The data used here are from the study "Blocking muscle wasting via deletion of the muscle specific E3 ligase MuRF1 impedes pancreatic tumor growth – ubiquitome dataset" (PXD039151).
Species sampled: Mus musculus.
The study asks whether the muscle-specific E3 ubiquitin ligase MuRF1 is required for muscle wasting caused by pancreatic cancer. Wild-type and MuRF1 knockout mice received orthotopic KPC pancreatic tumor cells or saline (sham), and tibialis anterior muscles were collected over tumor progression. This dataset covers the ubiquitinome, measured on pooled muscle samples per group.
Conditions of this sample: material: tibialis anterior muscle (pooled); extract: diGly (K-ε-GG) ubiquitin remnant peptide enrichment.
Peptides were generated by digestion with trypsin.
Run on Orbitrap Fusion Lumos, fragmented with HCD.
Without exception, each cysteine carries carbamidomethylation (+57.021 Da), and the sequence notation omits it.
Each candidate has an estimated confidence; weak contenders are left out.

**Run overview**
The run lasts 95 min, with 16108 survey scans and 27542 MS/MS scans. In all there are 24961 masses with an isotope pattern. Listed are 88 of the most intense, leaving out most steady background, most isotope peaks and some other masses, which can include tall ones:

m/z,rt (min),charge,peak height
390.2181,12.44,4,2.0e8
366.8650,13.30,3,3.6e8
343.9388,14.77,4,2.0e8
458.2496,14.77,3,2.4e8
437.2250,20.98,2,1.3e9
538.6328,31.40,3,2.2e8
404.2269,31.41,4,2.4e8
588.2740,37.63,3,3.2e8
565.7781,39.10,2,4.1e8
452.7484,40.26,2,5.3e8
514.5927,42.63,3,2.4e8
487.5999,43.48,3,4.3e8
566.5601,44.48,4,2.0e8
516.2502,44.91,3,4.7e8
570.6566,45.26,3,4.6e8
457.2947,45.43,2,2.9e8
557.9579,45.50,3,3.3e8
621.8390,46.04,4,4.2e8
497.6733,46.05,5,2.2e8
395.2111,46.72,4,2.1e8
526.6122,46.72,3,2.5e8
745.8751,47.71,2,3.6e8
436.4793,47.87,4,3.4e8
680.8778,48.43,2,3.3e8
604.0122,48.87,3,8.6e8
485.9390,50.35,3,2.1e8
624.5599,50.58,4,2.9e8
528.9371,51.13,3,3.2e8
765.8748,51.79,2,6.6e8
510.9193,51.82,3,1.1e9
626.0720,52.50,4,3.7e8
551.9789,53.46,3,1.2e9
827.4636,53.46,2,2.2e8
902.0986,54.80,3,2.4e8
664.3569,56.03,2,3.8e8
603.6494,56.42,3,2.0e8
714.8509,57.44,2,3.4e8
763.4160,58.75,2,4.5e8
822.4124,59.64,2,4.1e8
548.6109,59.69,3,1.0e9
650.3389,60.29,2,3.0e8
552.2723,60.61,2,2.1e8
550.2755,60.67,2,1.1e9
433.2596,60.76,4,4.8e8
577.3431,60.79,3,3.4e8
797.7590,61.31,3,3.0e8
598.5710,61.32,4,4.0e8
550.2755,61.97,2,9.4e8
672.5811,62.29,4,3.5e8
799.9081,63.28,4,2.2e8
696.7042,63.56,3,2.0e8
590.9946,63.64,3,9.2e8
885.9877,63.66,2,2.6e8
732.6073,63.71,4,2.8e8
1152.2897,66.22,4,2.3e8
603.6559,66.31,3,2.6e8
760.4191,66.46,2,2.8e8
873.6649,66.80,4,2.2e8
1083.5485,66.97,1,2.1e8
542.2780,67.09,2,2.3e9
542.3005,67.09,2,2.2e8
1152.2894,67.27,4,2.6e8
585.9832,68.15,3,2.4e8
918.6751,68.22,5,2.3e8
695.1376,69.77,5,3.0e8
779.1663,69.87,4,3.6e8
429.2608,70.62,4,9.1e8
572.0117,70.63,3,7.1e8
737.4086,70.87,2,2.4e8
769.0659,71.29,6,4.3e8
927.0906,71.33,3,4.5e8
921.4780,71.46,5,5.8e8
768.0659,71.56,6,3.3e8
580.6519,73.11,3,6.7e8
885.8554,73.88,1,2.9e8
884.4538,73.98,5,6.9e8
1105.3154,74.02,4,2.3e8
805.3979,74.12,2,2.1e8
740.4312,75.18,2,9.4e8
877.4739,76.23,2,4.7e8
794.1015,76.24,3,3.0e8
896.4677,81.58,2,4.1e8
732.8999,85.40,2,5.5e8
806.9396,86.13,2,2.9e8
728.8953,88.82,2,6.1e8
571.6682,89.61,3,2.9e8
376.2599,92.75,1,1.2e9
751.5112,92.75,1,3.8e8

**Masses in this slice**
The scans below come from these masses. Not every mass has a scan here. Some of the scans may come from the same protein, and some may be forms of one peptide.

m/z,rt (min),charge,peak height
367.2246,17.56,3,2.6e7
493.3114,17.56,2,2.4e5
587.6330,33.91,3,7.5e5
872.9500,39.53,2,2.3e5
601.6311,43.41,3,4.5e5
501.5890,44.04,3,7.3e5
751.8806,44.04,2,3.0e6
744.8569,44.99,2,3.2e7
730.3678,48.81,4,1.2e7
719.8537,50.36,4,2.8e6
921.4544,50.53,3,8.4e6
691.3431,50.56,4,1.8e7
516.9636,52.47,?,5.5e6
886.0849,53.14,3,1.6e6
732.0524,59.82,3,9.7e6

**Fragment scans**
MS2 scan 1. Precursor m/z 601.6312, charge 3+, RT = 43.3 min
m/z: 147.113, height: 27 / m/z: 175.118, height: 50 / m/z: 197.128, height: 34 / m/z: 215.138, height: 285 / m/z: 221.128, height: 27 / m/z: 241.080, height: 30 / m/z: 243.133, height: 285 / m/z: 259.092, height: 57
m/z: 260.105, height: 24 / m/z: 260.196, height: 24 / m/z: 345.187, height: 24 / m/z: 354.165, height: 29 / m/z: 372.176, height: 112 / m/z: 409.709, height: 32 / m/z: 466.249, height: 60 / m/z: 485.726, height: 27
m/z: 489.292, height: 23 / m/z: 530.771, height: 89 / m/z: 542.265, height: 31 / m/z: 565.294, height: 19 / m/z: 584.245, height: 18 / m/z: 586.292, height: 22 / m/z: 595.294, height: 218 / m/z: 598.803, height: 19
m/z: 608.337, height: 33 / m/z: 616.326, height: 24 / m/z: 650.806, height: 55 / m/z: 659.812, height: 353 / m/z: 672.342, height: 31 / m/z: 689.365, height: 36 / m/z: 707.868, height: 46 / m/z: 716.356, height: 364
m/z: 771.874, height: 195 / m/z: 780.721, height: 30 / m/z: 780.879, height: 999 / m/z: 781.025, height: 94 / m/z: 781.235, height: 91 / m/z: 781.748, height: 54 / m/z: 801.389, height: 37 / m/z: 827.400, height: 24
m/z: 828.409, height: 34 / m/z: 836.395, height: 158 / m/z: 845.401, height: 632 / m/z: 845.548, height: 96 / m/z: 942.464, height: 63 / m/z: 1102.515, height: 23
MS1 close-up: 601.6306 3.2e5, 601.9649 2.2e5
Match: IEELEEEIEAERASR, very strong
Source protein: Myosin-4 (Myh4, Q5SX39) (or a close relative)
Peak annotations: 175.118 [y1 +R]; 489.292 [y4 +RAS]; 689.365 [y6 +AE]; 345.187 [y6++]; 409.709 [y7++ +E]; 466.249 [y8++ +I]; 530.771 [y9++ +E]; 595.294 [y10++ +E]; 659.812 [y11++ +E]; 716.356 [y12++ +L]; 780.879 [y13++ +E]; 845.401 [y14++ +E]; 243.133 [b2 +IE]; 372.176 [b3 +E]; 672.342 [y6-NH3]; 801.389 [y7-NH3]; 586.292 [y10-H2O++]; 650.806 [y11-H2O++]; 771.874 [y13-H2O++]; 836.395 [y14-H2O++]; 354.165 [b3-H2O]; 215.138 [a2]; 241.080 [int(EE-H2O)]; 259.092 [int(EE)]

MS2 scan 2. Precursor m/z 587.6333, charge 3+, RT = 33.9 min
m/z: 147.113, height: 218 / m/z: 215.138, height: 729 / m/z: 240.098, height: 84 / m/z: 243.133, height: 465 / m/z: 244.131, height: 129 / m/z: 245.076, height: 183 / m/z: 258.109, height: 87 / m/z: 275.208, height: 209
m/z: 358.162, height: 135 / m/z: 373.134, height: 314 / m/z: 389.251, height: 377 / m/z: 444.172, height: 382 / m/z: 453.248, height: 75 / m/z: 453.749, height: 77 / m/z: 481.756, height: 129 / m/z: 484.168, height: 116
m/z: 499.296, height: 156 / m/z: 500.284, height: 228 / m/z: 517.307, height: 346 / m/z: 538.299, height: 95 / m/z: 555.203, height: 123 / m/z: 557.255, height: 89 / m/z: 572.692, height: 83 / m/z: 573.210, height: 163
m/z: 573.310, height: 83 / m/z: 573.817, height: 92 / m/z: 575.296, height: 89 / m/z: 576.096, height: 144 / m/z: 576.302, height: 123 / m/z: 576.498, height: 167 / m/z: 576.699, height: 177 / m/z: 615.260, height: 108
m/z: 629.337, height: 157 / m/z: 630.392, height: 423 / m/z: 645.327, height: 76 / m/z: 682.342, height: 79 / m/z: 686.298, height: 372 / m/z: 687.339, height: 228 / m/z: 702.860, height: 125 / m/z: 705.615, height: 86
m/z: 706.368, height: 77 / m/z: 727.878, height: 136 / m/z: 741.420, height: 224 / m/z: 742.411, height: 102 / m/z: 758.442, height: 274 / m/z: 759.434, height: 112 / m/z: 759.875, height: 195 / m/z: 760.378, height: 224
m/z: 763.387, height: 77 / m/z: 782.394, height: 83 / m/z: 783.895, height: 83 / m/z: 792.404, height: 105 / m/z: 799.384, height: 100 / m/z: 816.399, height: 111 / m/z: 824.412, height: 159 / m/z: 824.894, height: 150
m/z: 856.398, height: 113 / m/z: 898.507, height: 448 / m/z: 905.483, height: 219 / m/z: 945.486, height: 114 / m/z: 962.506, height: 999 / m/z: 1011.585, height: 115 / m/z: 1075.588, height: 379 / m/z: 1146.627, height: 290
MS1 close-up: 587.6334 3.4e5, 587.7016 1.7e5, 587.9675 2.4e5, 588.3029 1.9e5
Match: IEDEQALGM(ox)QLQK(gg)K, very strong
Source protein: Myosin-4 (Myh4, Q5SX39) (or a close relative)
Peak annotations: 147.113 [y1 +K]; 389.251 [y2 +K(gg)]; 517.307 [y3 +Q]; 630.392 [y4 +L]; 758.442 [y5 +Q]; 905.483 [y6 +M(ox)]; 453.248 [y6++]; 962.506 [y7 +G]; 481.756 [y7++]; 1075.588 [y8 +L]; 538.299 [y8++]; 1146.627 [y9 +A]; 573.817 [y9++]; 759.875 [y12++ +DEQ]; 824.412 [y13++ +E]; 243.133 [b2 +IE]; 358.162 [b3 +D]; 615.260 [b5 +EQ]; 686.298 [b6 +A]; 799.384 [b7 +L]; 856.398 [b8 +G]; 499.296 [y3-H2O]; 500.284 [y3-NH3]; 741.420 [y5-NH3]; 898.507 [y7-CH4SO]; 945.486 [y7-NH3]; 629.337 [y10-NH3++]; 727.878 [y12-CH4SO++]; 792.404 [y13-CH4SO++]; 215.138 [a2]; 240.098 [int(EQ-H2O)]; 245.076 [int(ED)]; 258.109 [int(EQ)]; 373.134 [int(DEQ)]; 444.172 [int(DEQA)]; 453.749 [y6++ iso1]; 760.378 [y12++ iso1]

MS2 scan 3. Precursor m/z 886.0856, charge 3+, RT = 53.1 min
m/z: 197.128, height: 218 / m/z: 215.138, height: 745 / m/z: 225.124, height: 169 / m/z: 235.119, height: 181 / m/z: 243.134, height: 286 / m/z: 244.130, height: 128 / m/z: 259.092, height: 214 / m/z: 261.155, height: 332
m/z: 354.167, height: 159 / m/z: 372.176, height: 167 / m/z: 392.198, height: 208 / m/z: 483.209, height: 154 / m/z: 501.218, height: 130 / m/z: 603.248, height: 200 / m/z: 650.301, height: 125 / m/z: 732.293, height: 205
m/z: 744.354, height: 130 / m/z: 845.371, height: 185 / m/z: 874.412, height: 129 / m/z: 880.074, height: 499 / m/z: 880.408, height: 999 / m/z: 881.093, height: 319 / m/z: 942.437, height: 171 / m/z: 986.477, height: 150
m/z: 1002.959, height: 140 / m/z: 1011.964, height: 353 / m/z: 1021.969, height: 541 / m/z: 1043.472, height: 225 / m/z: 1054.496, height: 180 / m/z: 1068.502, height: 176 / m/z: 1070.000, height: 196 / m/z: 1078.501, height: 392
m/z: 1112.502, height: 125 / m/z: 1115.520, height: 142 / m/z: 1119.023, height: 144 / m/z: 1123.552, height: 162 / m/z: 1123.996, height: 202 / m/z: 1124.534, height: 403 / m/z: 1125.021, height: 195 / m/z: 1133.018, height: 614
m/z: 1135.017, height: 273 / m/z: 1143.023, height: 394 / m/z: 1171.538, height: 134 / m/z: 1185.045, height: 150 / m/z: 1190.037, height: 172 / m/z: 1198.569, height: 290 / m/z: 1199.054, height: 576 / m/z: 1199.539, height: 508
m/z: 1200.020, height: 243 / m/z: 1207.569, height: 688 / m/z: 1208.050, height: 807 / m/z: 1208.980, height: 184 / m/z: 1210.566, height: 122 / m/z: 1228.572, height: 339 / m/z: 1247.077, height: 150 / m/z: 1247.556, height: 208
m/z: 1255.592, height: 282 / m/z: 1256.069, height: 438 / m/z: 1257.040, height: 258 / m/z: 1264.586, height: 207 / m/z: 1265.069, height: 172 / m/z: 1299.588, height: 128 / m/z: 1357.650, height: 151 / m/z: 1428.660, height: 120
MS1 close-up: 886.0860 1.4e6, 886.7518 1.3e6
Match: no reliable match

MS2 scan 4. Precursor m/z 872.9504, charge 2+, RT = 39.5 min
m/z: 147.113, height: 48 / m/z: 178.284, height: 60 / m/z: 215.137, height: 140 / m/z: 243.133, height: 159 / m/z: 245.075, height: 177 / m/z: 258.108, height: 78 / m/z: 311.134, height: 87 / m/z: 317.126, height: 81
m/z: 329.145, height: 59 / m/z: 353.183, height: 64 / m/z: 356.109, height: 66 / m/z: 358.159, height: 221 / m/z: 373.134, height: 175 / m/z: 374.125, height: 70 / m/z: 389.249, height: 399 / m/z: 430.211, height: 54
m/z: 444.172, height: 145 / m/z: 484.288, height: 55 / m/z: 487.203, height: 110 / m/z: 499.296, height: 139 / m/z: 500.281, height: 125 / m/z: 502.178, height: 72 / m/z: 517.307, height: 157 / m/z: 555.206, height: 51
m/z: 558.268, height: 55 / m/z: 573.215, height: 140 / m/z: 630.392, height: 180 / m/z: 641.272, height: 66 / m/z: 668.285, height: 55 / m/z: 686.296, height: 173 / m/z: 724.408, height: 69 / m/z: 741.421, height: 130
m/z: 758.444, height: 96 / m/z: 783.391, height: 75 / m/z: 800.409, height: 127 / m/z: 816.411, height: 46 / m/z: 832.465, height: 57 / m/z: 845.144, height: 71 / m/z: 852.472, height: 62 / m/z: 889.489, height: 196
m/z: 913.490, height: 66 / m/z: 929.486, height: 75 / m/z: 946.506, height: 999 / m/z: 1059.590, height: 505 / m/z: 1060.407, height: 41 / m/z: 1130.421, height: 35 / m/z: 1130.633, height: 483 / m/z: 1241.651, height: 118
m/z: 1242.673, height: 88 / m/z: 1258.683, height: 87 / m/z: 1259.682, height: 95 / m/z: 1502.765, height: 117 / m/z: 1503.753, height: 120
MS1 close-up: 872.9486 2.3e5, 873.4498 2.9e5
Against scan 2, this peptide measures about 15.99 Da lighter. Recurring here: that scan's b2, b3, b6, y1, y2, y3, y4 and y5. Shifted by that mass, divided by the ion's charge: scan 2's y6 to 889.489, y7 to 946.506, y8 to 1059.590, y9 to 1130.633, y13++ to 816.411.
Match: IEDEQALGMQLQK(gg)K, very strong
Source protein: Myosin-4 (Myh4, Q5SX39) (or a close relative)
Peak annotations: 147.113 [y1 +K]; 389.249 [y2 +K(gg)]; 517.307 [y3 +Q]; 630.392 [y4 +L]; 758.444 [y5 +Q]; 889.489 [y6 +M]; 946.506 [y7 +G]; 1059.590 [y8 +L]; 1130.633 [y9 +A]; 1258.683 [y10 +Q]; 1502.765 [y12 +DE]; 816.411 [y13++ +E]; 243.133 [b2 +IE]; 358.159 [b3 +D]; 487.203 [b4 +E]; 686.296 [b6 +QA]; 499.296 [y3-H2O]; 500.281 [y3-NH3]; 741.421 [y5-NH3]; 929.486 [y7-NH3]; 1241.651 [y10-NH3]; 668.285 [b6-H2O]; 215.137 [a2]; 245.075 [int(ED)]; 258.108 [int(EQ)]; 311.134 [int(EQA-H2O)]; 317.126 [int(GMQ)]; 329.145 [int(EQA)]; 373.134 [int(DEQ)]; 430.211 [int(LGMQ)]; 444.172 [int(DEQA)]; 484.288 [int(LQK(gg))]; 502.178 [int(EDEQ)]; 1259.682 [y10 iso1]

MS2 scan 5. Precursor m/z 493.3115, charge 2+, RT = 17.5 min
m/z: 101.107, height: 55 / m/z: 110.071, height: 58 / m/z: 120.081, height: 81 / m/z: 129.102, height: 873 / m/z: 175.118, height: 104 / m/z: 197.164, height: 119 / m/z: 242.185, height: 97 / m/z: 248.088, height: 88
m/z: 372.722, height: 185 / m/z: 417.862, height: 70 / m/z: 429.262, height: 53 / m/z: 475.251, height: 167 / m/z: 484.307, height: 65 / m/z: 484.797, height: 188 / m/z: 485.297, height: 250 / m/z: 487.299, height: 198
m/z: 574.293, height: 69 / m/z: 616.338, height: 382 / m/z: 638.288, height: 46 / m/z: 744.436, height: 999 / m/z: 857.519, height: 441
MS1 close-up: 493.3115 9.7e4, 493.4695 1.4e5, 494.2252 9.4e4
Match: KIKELQAR, weak; alternatively KLKELQAR, weak
Source protein: Myosin-4 (Myh4, Q5SX39) (or a close relative)
Peak annotations (top candidate): 175.118 [y1 +R]; 487.299 [y4 +LQA]; 616.338 [y5 +E]; 744.436 [y6 +K]; 372.722 [y6++]; 857.519 [y7 +I]; 429.262 [y7++]; 242.185 [b2 +KI]; 101.107 [a1]; 484.307 [parent-H2O++]; 484.797 [parent-NH3++]

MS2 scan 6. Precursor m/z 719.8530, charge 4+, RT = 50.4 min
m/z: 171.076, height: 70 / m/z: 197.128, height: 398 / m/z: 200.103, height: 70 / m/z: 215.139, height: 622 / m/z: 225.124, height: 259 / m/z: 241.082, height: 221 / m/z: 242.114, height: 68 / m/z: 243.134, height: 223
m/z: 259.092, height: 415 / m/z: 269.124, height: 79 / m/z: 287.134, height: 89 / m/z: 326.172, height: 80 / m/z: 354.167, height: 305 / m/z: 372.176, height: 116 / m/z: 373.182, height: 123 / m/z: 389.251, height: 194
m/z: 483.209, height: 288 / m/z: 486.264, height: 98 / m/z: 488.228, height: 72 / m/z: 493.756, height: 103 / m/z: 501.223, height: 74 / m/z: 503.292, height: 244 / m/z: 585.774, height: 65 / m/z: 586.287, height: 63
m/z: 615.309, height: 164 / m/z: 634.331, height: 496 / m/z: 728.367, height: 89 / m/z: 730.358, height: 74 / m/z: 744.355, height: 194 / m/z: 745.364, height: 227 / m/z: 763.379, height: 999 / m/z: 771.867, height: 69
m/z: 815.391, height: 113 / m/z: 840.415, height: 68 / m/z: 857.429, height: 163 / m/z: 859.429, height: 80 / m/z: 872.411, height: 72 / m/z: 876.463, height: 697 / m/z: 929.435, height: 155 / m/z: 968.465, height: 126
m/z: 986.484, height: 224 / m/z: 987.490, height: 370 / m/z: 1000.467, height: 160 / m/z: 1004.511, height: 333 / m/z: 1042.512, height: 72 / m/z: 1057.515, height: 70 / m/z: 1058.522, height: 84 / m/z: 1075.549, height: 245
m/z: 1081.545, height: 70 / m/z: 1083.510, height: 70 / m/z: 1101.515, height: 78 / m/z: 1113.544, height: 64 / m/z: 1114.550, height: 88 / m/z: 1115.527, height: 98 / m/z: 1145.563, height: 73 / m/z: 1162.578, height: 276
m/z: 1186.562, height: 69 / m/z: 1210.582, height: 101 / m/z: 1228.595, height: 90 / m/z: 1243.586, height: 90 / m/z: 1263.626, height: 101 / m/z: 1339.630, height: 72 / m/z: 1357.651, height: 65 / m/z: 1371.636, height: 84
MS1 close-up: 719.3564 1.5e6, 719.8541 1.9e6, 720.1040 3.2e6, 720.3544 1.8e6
Match: ELEEISERLEEAGGATSAQIEMNK(gg)K, very strong
Source protein: Myosin-4 (Myh4, Q5SX39) (or a close relative)
Peak annotations: 389.251 [y2 +K(gg)K]; 503.292 [y3 +N]; 634.331 [y4 +M]; 763.379 [y5 +E]; 876.463 [y6 +I]; 1004.511 [y7 +Q]; 1075.549 [y8 +A]; 1162.578 [y9 +S]; 1263.626 [y10 +T]; 243.134 [b2 +EL]; 372.176 [b3 +E]; 501.223 [b4 +E]; 986.484 [b8]; 1228.595 [b10 +LE]; 1357.651 [b11 +E]; 771.867 [b14++ +AGG]; 1057.515 [b20++]; 486.264 [y3-NH3]; 745.364 [y5-H2O]; 373.182 [y5-H2O++]; 859.429 [y6-NH3]; 987.490 [y7-NH3]; 493.756 [y7-H2O++]; 1058.522 [y8-NH3]; 1145.563 [y9-NH3]; 225.124 [b2-H2O]; 354.167 [b3-H2O]; 483.209 [b4-H2O]; 968.465 [b8-H2O]; 1081.545 [b9-H2O]; 1210.582 [b10-H2O]; 1339.630 [b11-H2O]; 1113.544 [b21-NH3++]; 215.139 [a2]; 200.103 [int(AQ)]; 241.082 [int(EE-H2O)]; 259.092 [int(EE)]; 269.124 [int(SAQ-H2O)]; 287.134 [int(SAQ)]; 488.228 [int(MNK(gg))]

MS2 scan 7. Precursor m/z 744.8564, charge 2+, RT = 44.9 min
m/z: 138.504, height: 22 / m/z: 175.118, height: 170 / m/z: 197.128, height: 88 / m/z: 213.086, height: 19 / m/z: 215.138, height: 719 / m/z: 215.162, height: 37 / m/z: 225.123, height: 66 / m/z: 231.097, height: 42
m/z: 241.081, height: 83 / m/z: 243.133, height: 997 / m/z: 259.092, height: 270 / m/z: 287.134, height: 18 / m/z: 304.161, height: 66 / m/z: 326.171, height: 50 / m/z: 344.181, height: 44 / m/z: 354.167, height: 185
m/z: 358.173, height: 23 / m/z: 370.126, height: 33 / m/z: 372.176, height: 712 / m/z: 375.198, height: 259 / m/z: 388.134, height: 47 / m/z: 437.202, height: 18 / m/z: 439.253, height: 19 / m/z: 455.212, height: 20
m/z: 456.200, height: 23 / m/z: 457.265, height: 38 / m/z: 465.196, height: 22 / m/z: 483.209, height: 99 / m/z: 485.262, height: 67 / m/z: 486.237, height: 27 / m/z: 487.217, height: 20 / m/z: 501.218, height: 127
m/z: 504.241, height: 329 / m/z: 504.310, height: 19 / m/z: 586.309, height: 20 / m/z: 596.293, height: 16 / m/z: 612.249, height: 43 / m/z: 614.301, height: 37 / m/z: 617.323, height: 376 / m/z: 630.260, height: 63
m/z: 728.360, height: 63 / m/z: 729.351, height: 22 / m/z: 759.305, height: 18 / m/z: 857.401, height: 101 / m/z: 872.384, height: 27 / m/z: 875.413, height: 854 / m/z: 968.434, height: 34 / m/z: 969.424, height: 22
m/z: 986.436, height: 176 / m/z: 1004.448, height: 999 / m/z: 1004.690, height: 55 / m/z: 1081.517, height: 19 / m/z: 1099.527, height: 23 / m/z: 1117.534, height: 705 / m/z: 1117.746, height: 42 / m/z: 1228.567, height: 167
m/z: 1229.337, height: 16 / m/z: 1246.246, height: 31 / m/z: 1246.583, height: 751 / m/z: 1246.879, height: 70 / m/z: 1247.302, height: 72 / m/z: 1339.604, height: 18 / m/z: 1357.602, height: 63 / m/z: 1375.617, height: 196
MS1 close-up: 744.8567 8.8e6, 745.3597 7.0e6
Match: IEELEEEIEAER, weak; alternatively IEELEEELEAER, weak
Source protein: Myosin-4 (Myh4, Q5SX39) (or a close relative)
Peak annotations (top candidate): 175.118 [y1 +R]; 304.161 [y2 +E]; 375.198 [y3 +A]; 504.241 [y4 +E]; 617.323 [y5 +I]; 875.413 [y7 +EE]; 1004.448 [y8 +E]; 1117.534 [y9 +L]; 1246.583 [y10 +E]; 1375.617 [y11 +E]; 243.133 [b2 +IE]; 372.176 [b3 +E]; 485.262 [b4 +L]; 614.301 [b5 +E]; 872.384 [b7 +EE]; 287.134 [y2-NH3]; 358.173 [y3-NH3]; 487.217 [y4-NH3]; 728.360 [y6-H2O]; 857.401 [y7-H2O]; 986.436 [y8-H2O]; 1099.527 [y9-H2O]; 1228.567 [y10-H2O]; 1357.602 [y11-H2O]; 225.123 [b2-H2O]; 354.167 [b3-H2O]; 596.293 [b5-H2O]; 215.138 [a2]; 344.181 [a3]; 457.265 [a4]; 586.309 [a5]; 231.097 [int(EE-CO)]; 241.081 [int(EE-H2O)]; 259.092 [int(EE)]; 370.126 [int(EEE-H2O)]; 388.134 [int(EEE)]; 501.218 [int(EELE)]

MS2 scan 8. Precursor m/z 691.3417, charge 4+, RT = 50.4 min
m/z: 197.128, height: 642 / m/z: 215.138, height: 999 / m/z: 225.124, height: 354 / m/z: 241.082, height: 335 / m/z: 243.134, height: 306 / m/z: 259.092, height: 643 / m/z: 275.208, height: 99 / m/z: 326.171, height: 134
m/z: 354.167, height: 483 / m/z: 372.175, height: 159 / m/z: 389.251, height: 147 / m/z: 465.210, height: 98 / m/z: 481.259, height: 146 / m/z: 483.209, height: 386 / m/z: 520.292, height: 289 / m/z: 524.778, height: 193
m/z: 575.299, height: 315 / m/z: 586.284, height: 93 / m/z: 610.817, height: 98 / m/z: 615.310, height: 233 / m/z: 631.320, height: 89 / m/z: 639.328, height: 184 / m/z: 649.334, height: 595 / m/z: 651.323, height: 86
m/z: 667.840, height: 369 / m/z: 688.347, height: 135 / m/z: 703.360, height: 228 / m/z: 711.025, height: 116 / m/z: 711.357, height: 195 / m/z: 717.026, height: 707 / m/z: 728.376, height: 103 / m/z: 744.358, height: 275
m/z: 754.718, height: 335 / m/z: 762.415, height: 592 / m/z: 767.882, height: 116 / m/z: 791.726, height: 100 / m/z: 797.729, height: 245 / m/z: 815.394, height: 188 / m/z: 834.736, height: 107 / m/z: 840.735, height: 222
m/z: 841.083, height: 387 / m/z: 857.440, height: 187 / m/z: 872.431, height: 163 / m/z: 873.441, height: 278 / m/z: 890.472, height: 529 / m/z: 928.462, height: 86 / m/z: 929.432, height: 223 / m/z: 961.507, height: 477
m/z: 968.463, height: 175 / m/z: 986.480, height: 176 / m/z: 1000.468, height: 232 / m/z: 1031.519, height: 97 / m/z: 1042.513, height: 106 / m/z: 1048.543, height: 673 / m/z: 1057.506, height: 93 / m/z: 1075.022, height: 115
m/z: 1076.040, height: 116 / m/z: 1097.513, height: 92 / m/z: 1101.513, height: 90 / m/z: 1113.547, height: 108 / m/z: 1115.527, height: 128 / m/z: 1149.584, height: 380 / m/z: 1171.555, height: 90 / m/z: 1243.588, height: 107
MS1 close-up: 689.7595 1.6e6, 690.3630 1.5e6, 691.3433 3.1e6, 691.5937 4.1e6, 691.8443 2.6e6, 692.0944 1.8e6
Relative to scan 6, this peptide measures about 114.05 Da lighter. Recurring here: that scan's b2, b3, b8 and b20++. Moved by the same mass: scan 6's y2 to 275.208, y3 to 389.251, y4 to 520.292, y5 to 649.334, y6 to 762.415.
Match: ELEEISERLEEAGGATSAQIEMNKK, very strong
Source protein: Myosin-4 (Myh4, Q5SX39) (or a close relative)
Peak annotations: 275.208 [y2 +KK]; 389.251 [y3 +N]; 520.292 [y4 +M]; 649.334 [y5 +E]; 762.415 [y6 +I]; 890.472 [y7 +Q]; 961.507 [y8 +A]; 481.259 [y8++]; 1048.543 [y9 +S]; 524.778 [y9++]; 1149.584 [y10 +T]; 575.299 [y10++]; 610.817 [y11++ +A]; 639.328 [y12++ +G]; 667.840 [y13++ +G]; 703.360 [y14++ +A]; 767.882 [y15++ +E]; 1031.519 [y19++]; 1075.022 [y20++ +S]; 717.026 [y20+++]; 754.718 [y21+++ +I]; 797.729 [y22+++ +E]; 840.735 [y23+++ +E]; 243.134 [b2 +EL]; 372.175 [b3 +E]; 986.480 [b8]; 1057.506 [b20++]; 631.320 [y5-H2O]; 873.441 [y7-NH3]; 225.124 [b2-H2O]; 354.167 [b3-H2O]; 483.209 [b4-H2O]; 968.463 [b8-H2O]; 215.138 [a2]; 241.082 [int(EE-H2O)]; 259.092 [int(EE)]

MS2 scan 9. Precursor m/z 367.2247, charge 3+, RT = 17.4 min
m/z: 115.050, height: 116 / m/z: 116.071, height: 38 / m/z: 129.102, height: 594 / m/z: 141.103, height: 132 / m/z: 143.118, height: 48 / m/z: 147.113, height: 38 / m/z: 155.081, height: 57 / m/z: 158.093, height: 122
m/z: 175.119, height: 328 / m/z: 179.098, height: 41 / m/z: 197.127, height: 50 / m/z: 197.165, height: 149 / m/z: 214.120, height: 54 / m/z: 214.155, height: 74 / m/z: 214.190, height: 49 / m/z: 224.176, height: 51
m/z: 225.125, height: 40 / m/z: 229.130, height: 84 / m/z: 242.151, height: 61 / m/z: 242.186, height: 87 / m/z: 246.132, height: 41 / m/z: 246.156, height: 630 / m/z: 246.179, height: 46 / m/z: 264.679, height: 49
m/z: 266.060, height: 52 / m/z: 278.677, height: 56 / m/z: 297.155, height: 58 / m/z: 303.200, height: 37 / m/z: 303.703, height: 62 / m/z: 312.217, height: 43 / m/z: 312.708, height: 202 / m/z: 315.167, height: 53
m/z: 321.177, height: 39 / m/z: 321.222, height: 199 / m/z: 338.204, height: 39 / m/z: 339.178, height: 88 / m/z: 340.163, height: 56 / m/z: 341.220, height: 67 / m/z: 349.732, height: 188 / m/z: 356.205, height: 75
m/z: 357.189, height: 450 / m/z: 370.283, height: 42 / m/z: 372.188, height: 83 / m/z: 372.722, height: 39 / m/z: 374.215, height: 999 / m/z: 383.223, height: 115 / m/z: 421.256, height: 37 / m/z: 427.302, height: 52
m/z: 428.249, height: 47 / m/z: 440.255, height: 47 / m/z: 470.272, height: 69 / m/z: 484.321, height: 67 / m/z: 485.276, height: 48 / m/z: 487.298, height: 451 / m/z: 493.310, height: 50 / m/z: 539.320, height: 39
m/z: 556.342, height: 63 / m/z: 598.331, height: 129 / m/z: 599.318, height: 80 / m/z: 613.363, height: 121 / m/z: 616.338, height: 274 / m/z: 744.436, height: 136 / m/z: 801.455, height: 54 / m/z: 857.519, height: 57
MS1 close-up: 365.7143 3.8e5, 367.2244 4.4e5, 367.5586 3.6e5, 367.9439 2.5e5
Match: KIK(gg)ELQAR, weak; alternatively K(gg)IKELQAR, very weak; alternatively K(gg)LKELQAR, very weak
Source protein: Myosin-4 (Myh4, Q5SX39) (or a close relative)
Peak annotations (top candidate): 175.119 [y1 +R]; 246.156 [y2 +A]; 374.215 [y3 +Q]; 487.298 [y4 +L]; 616.338 [y5 +E]; 242.186 [b2 +KI]; 484.321 [b3 +K(gg)]; 613.363 [b4 +E]; 158.093 [y1-NH3]; 229.130 [y2-NH3]; 356.205 [y3-H2O]; 357.189 [y3-NH3]; 179.098 [y3-NH3++]; 470.272 [y4-NH3]; 598.331 [y5-H2O]; 599.318 [y5-NH3]; 224.176 [b2-H2O]; 214.190 [a2]; 214.155 [int(LQ-CO)]; 242.151 [int(LQ)]; 372.188 [int(K(gg)E)]

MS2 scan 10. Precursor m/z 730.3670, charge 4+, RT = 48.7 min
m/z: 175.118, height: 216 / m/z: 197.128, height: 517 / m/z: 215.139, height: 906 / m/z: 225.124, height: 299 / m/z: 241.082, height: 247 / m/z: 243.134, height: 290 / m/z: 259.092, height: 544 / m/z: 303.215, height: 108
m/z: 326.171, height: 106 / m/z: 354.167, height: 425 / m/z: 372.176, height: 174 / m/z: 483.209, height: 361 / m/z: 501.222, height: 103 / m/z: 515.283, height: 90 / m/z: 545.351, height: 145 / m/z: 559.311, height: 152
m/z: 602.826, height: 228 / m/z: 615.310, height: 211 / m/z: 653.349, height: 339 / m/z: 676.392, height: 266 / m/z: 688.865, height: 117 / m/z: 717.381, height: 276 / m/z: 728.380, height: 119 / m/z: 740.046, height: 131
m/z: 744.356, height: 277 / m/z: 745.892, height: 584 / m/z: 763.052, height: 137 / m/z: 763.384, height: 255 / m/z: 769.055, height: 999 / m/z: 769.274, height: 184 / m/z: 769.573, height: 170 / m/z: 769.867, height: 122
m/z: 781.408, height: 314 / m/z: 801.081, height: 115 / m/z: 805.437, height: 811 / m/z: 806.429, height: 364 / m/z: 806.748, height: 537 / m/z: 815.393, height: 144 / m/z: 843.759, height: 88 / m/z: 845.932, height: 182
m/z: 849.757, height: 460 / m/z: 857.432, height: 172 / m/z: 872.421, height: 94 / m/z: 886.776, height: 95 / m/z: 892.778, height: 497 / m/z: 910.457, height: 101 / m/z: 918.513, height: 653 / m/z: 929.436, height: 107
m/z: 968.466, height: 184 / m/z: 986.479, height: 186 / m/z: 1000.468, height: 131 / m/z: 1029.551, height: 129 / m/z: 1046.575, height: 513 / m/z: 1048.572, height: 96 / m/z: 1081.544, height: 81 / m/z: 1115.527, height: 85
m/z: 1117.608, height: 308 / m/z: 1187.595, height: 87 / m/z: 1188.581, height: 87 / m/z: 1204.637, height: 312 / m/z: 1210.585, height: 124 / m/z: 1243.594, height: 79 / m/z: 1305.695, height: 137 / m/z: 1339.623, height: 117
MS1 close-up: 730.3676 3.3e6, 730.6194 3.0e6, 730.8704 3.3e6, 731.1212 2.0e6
Relative to scan 8, this peptide measures about 156.10 Da heavier. Recurring here: that scan's b2, b3 and b8. Moved by the same mass: that scan's y3 to 545.351 (y4 here), y4 to 676.392 (y5 here), y5 to 805.437 (y6 here), y6 to 918.513 (y7 here), y7 to 1046.575 (y8 here).
Match: ELEEISERLEEAGGATSAQIEMNKKR, very strong
Source protein: Myosin-4 (Myh4, Q5SX39) (or a close relative)
Peak annotations: 175.118 [y1 +R]; 303.215 [y2 +K]; 545.351 [y4 +NK]; 676.392 [y5 +M]; 805.437 [y6 +E]; 918.513 [y7 +I]; 1046.575 [y8 +Q]; 1117.608 [y9 +A]; 559.311 [y9++]; 1204.637 [y10 +S]; 602.826 [y10++]; 1305.695 [y11 +T]; 653.349 [y11++]; 688.865 [y12++ +A]; 717.381 [y13++ +G]; 745.892 [y14++ +G]; 781.408 [y15++ +A]; 845.932 [y16++ +E]; 910.457 [y17++ +E]; 740.046 [y20+++ +ERL]; 769.055 [y21+++ +S]; 806.748 [y22+++ +I]; 849.757 [y23+++ +E]; 892.778 [y24+++ +E]; 243.134 [b2 +EL]; 372.176 [b3 +E]; 501.222 [b4 +E]; 986.479 [b8]; 1029.551 [y8-NH3]; 515.283 [y8-NH3++]; 225.124 [b2-H2O]; 354.167 [b3-H2O]; 483.209 [b4-H2O]; 968.466 [b8-H2O]; 1081.544 [b9-H2O]; 1210.585 [b10-H2O]; 1339.623 [b11-H2O]; 215.139 [a2]; 241.082 [int(EE-H2O)]; 259.092 [int(EE)]

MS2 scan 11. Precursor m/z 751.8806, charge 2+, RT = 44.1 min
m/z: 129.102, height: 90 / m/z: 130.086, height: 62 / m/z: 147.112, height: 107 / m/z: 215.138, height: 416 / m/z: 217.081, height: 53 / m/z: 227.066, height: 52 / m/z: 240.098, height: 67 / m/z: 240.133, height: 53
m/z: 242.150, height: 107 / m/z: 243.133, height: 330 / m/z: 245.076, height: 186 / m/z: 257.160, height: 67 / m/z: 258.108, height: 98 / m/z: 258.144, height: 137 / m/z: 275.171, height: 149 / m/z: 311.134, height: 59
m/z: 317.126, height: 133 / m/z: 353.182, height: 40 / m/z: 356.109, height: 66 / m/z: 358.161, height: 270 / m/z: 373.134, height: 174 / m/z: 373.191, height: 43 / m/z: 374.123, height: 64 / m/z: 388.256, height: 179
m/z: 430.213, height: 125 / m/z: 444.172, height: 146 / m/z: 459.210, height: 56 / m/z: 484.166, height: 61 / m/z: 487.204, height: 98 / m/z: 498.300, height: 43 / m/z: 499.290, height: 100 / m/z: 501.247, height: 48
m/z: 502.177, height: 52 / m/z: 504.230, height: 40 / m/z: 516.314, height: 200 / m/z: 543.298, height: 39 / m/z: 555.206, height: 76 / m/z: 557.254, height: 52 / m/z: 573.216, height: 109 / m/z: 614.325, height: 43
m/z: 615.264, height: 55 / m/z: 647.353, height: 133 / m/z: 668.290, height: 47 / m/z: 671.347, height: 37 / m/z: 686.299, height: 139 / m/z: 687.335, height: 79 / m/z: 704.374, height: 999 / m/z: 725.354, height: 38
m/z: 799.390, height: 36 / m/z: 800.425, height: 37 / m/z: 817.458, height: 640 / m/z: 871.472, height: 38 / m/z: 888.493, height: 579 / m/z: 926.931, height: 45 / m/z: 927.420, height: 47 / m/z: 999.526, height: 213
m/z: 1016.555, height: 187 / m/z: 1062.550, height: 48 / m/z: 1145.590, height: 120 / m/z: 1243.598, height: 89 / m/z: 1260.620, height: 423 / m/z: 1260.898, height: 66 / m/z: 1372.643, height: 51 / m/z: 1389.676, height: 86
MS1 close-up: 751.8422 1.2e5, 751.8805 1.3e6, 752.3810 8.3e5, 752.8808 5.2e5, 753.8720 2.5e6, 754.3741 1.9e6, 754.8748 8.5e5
Against scan 4, this peptide measures about 242.14 Da lighter. The peaks in common include scan 4's b2, b3, b4, b6 and y1. Shifted by that mass: that scan's y3 to 275.171 (y2 here), y4 to 388.256 (y3 here), y5 to 516.314 (y4 here), y6 to 647.353 (y5 here), y7 to 704.374 (y6 here).
Match: IEDEQALGMQLQK, very strong
Source protein: Myosin-4 (Myh4, Q5SX39) (or a close relative)
Peak annotations: 147.112 [y1 +K]; 275.171 [y2 +Q]; 388.256 [y3 +L]; 516.314 [y4 +Q]; 647.353 [y5 +M]; 704.374 [y6 +G]; 817.458 [y7 +L]; 888.493 [y8 +A]; 1016.555 [y9 +Q]; 1145.590 [y10 +E]; 1260.620 [y11 +D]; 1389.676 [y12 +E]; 243.133 [b2 +IE]; 358.161 [b3 +D]; 487.204 [b4 +E]; 615.264 [b5 +Q]; 686.299 [b6 +A]; 799.390 [b7 +L]; 129.102 [y1-H2O]; 130.086 [y1-NH3]; 257.160 [y2-H2O]; 258.144 [y2-NH3]; 498.300 [y4-H2O]; 499.290 [y4-NH3]; 800.425 [y7-NH3]; 871.472 [y8-NH3]; 999.526 [y9-NH3]; 1243.598 [y11-NH3]; 1372.643 [y12-NH3]; 668.290 [b6-H2O]; 215.138 [a2]; 459.210 [a4]; 217.081 [int(ED-CO)]; 227.066 [int(ED-H2O)]; 240.098 [int(EQ-H2O)]; 242.150 [int(QL)]; 245.076 [int(ED)]; 258.108 [int(EQ)]; 317.126 [int(GMQ)]; 373.134 [int(DEQ)]; 373.191 [int(MQL)]; 430.213 [int(LGMQ)]; 444.172 [int(DEQA)]; 501.247 [int(MQLQ)]; 502.177 [int(EDEQ)]

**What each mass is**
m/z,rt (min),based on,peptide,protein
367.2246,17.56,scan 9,KIK(gg)ELQAR (site uncertain),Myh4 (or a close relative)
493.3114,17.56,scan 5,KIKELQAR (I or L uncertain),Myh4 (or a close relative)
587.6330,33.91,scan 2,IEDEQALGM(ox)QLQK(gg)K,Myh4 (or a close relative)
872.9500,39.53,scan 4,IEDEQALGMQLQK(gg)K,Myh4 (or a close relative)
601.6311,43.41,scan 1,IEELEEEIEAERASR,Myh4 (or a close relative)
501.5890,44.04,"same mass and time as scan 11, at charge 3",IEDEQALGMQLQK,Myh4 (or a close relative)
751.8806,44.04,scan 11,IEDEQALGMQLQK,Myh4 (or a close relative)
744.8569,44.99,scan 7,IEELEEEIEAER (I or L uncertain),Myh4 (or a close relative)
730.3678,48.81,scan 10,ELEEISERLEEAGGATSAQIEMNKKR,Myh4 (or a close relative)
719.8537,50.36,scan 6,ELEEISERLEEAGGATSAQIEMNK(gg)K,Myh4 (or a close relative)
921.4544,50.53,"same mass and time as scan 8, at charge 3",ELEEISERLEEAGGATSAQIEMNKK,Myh4 (or a close relative)
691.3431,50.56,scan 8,ELEEISERLEEAGGATSAQIEMNKK,Myh4 (or a close relative)
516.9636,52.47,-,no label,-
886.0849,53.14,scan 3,no label,-
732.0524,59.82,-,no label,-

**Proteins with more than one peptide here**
- Scans 1, 2, 4, 5, 6, 7, 8, 9, 10 and 11: 7 peptides of Myosin-4 (Myh4, Q5SX39). These scans cover residues 1098-1133 and 1146-1171 of its 1939 residues. Each could also come from a close relative.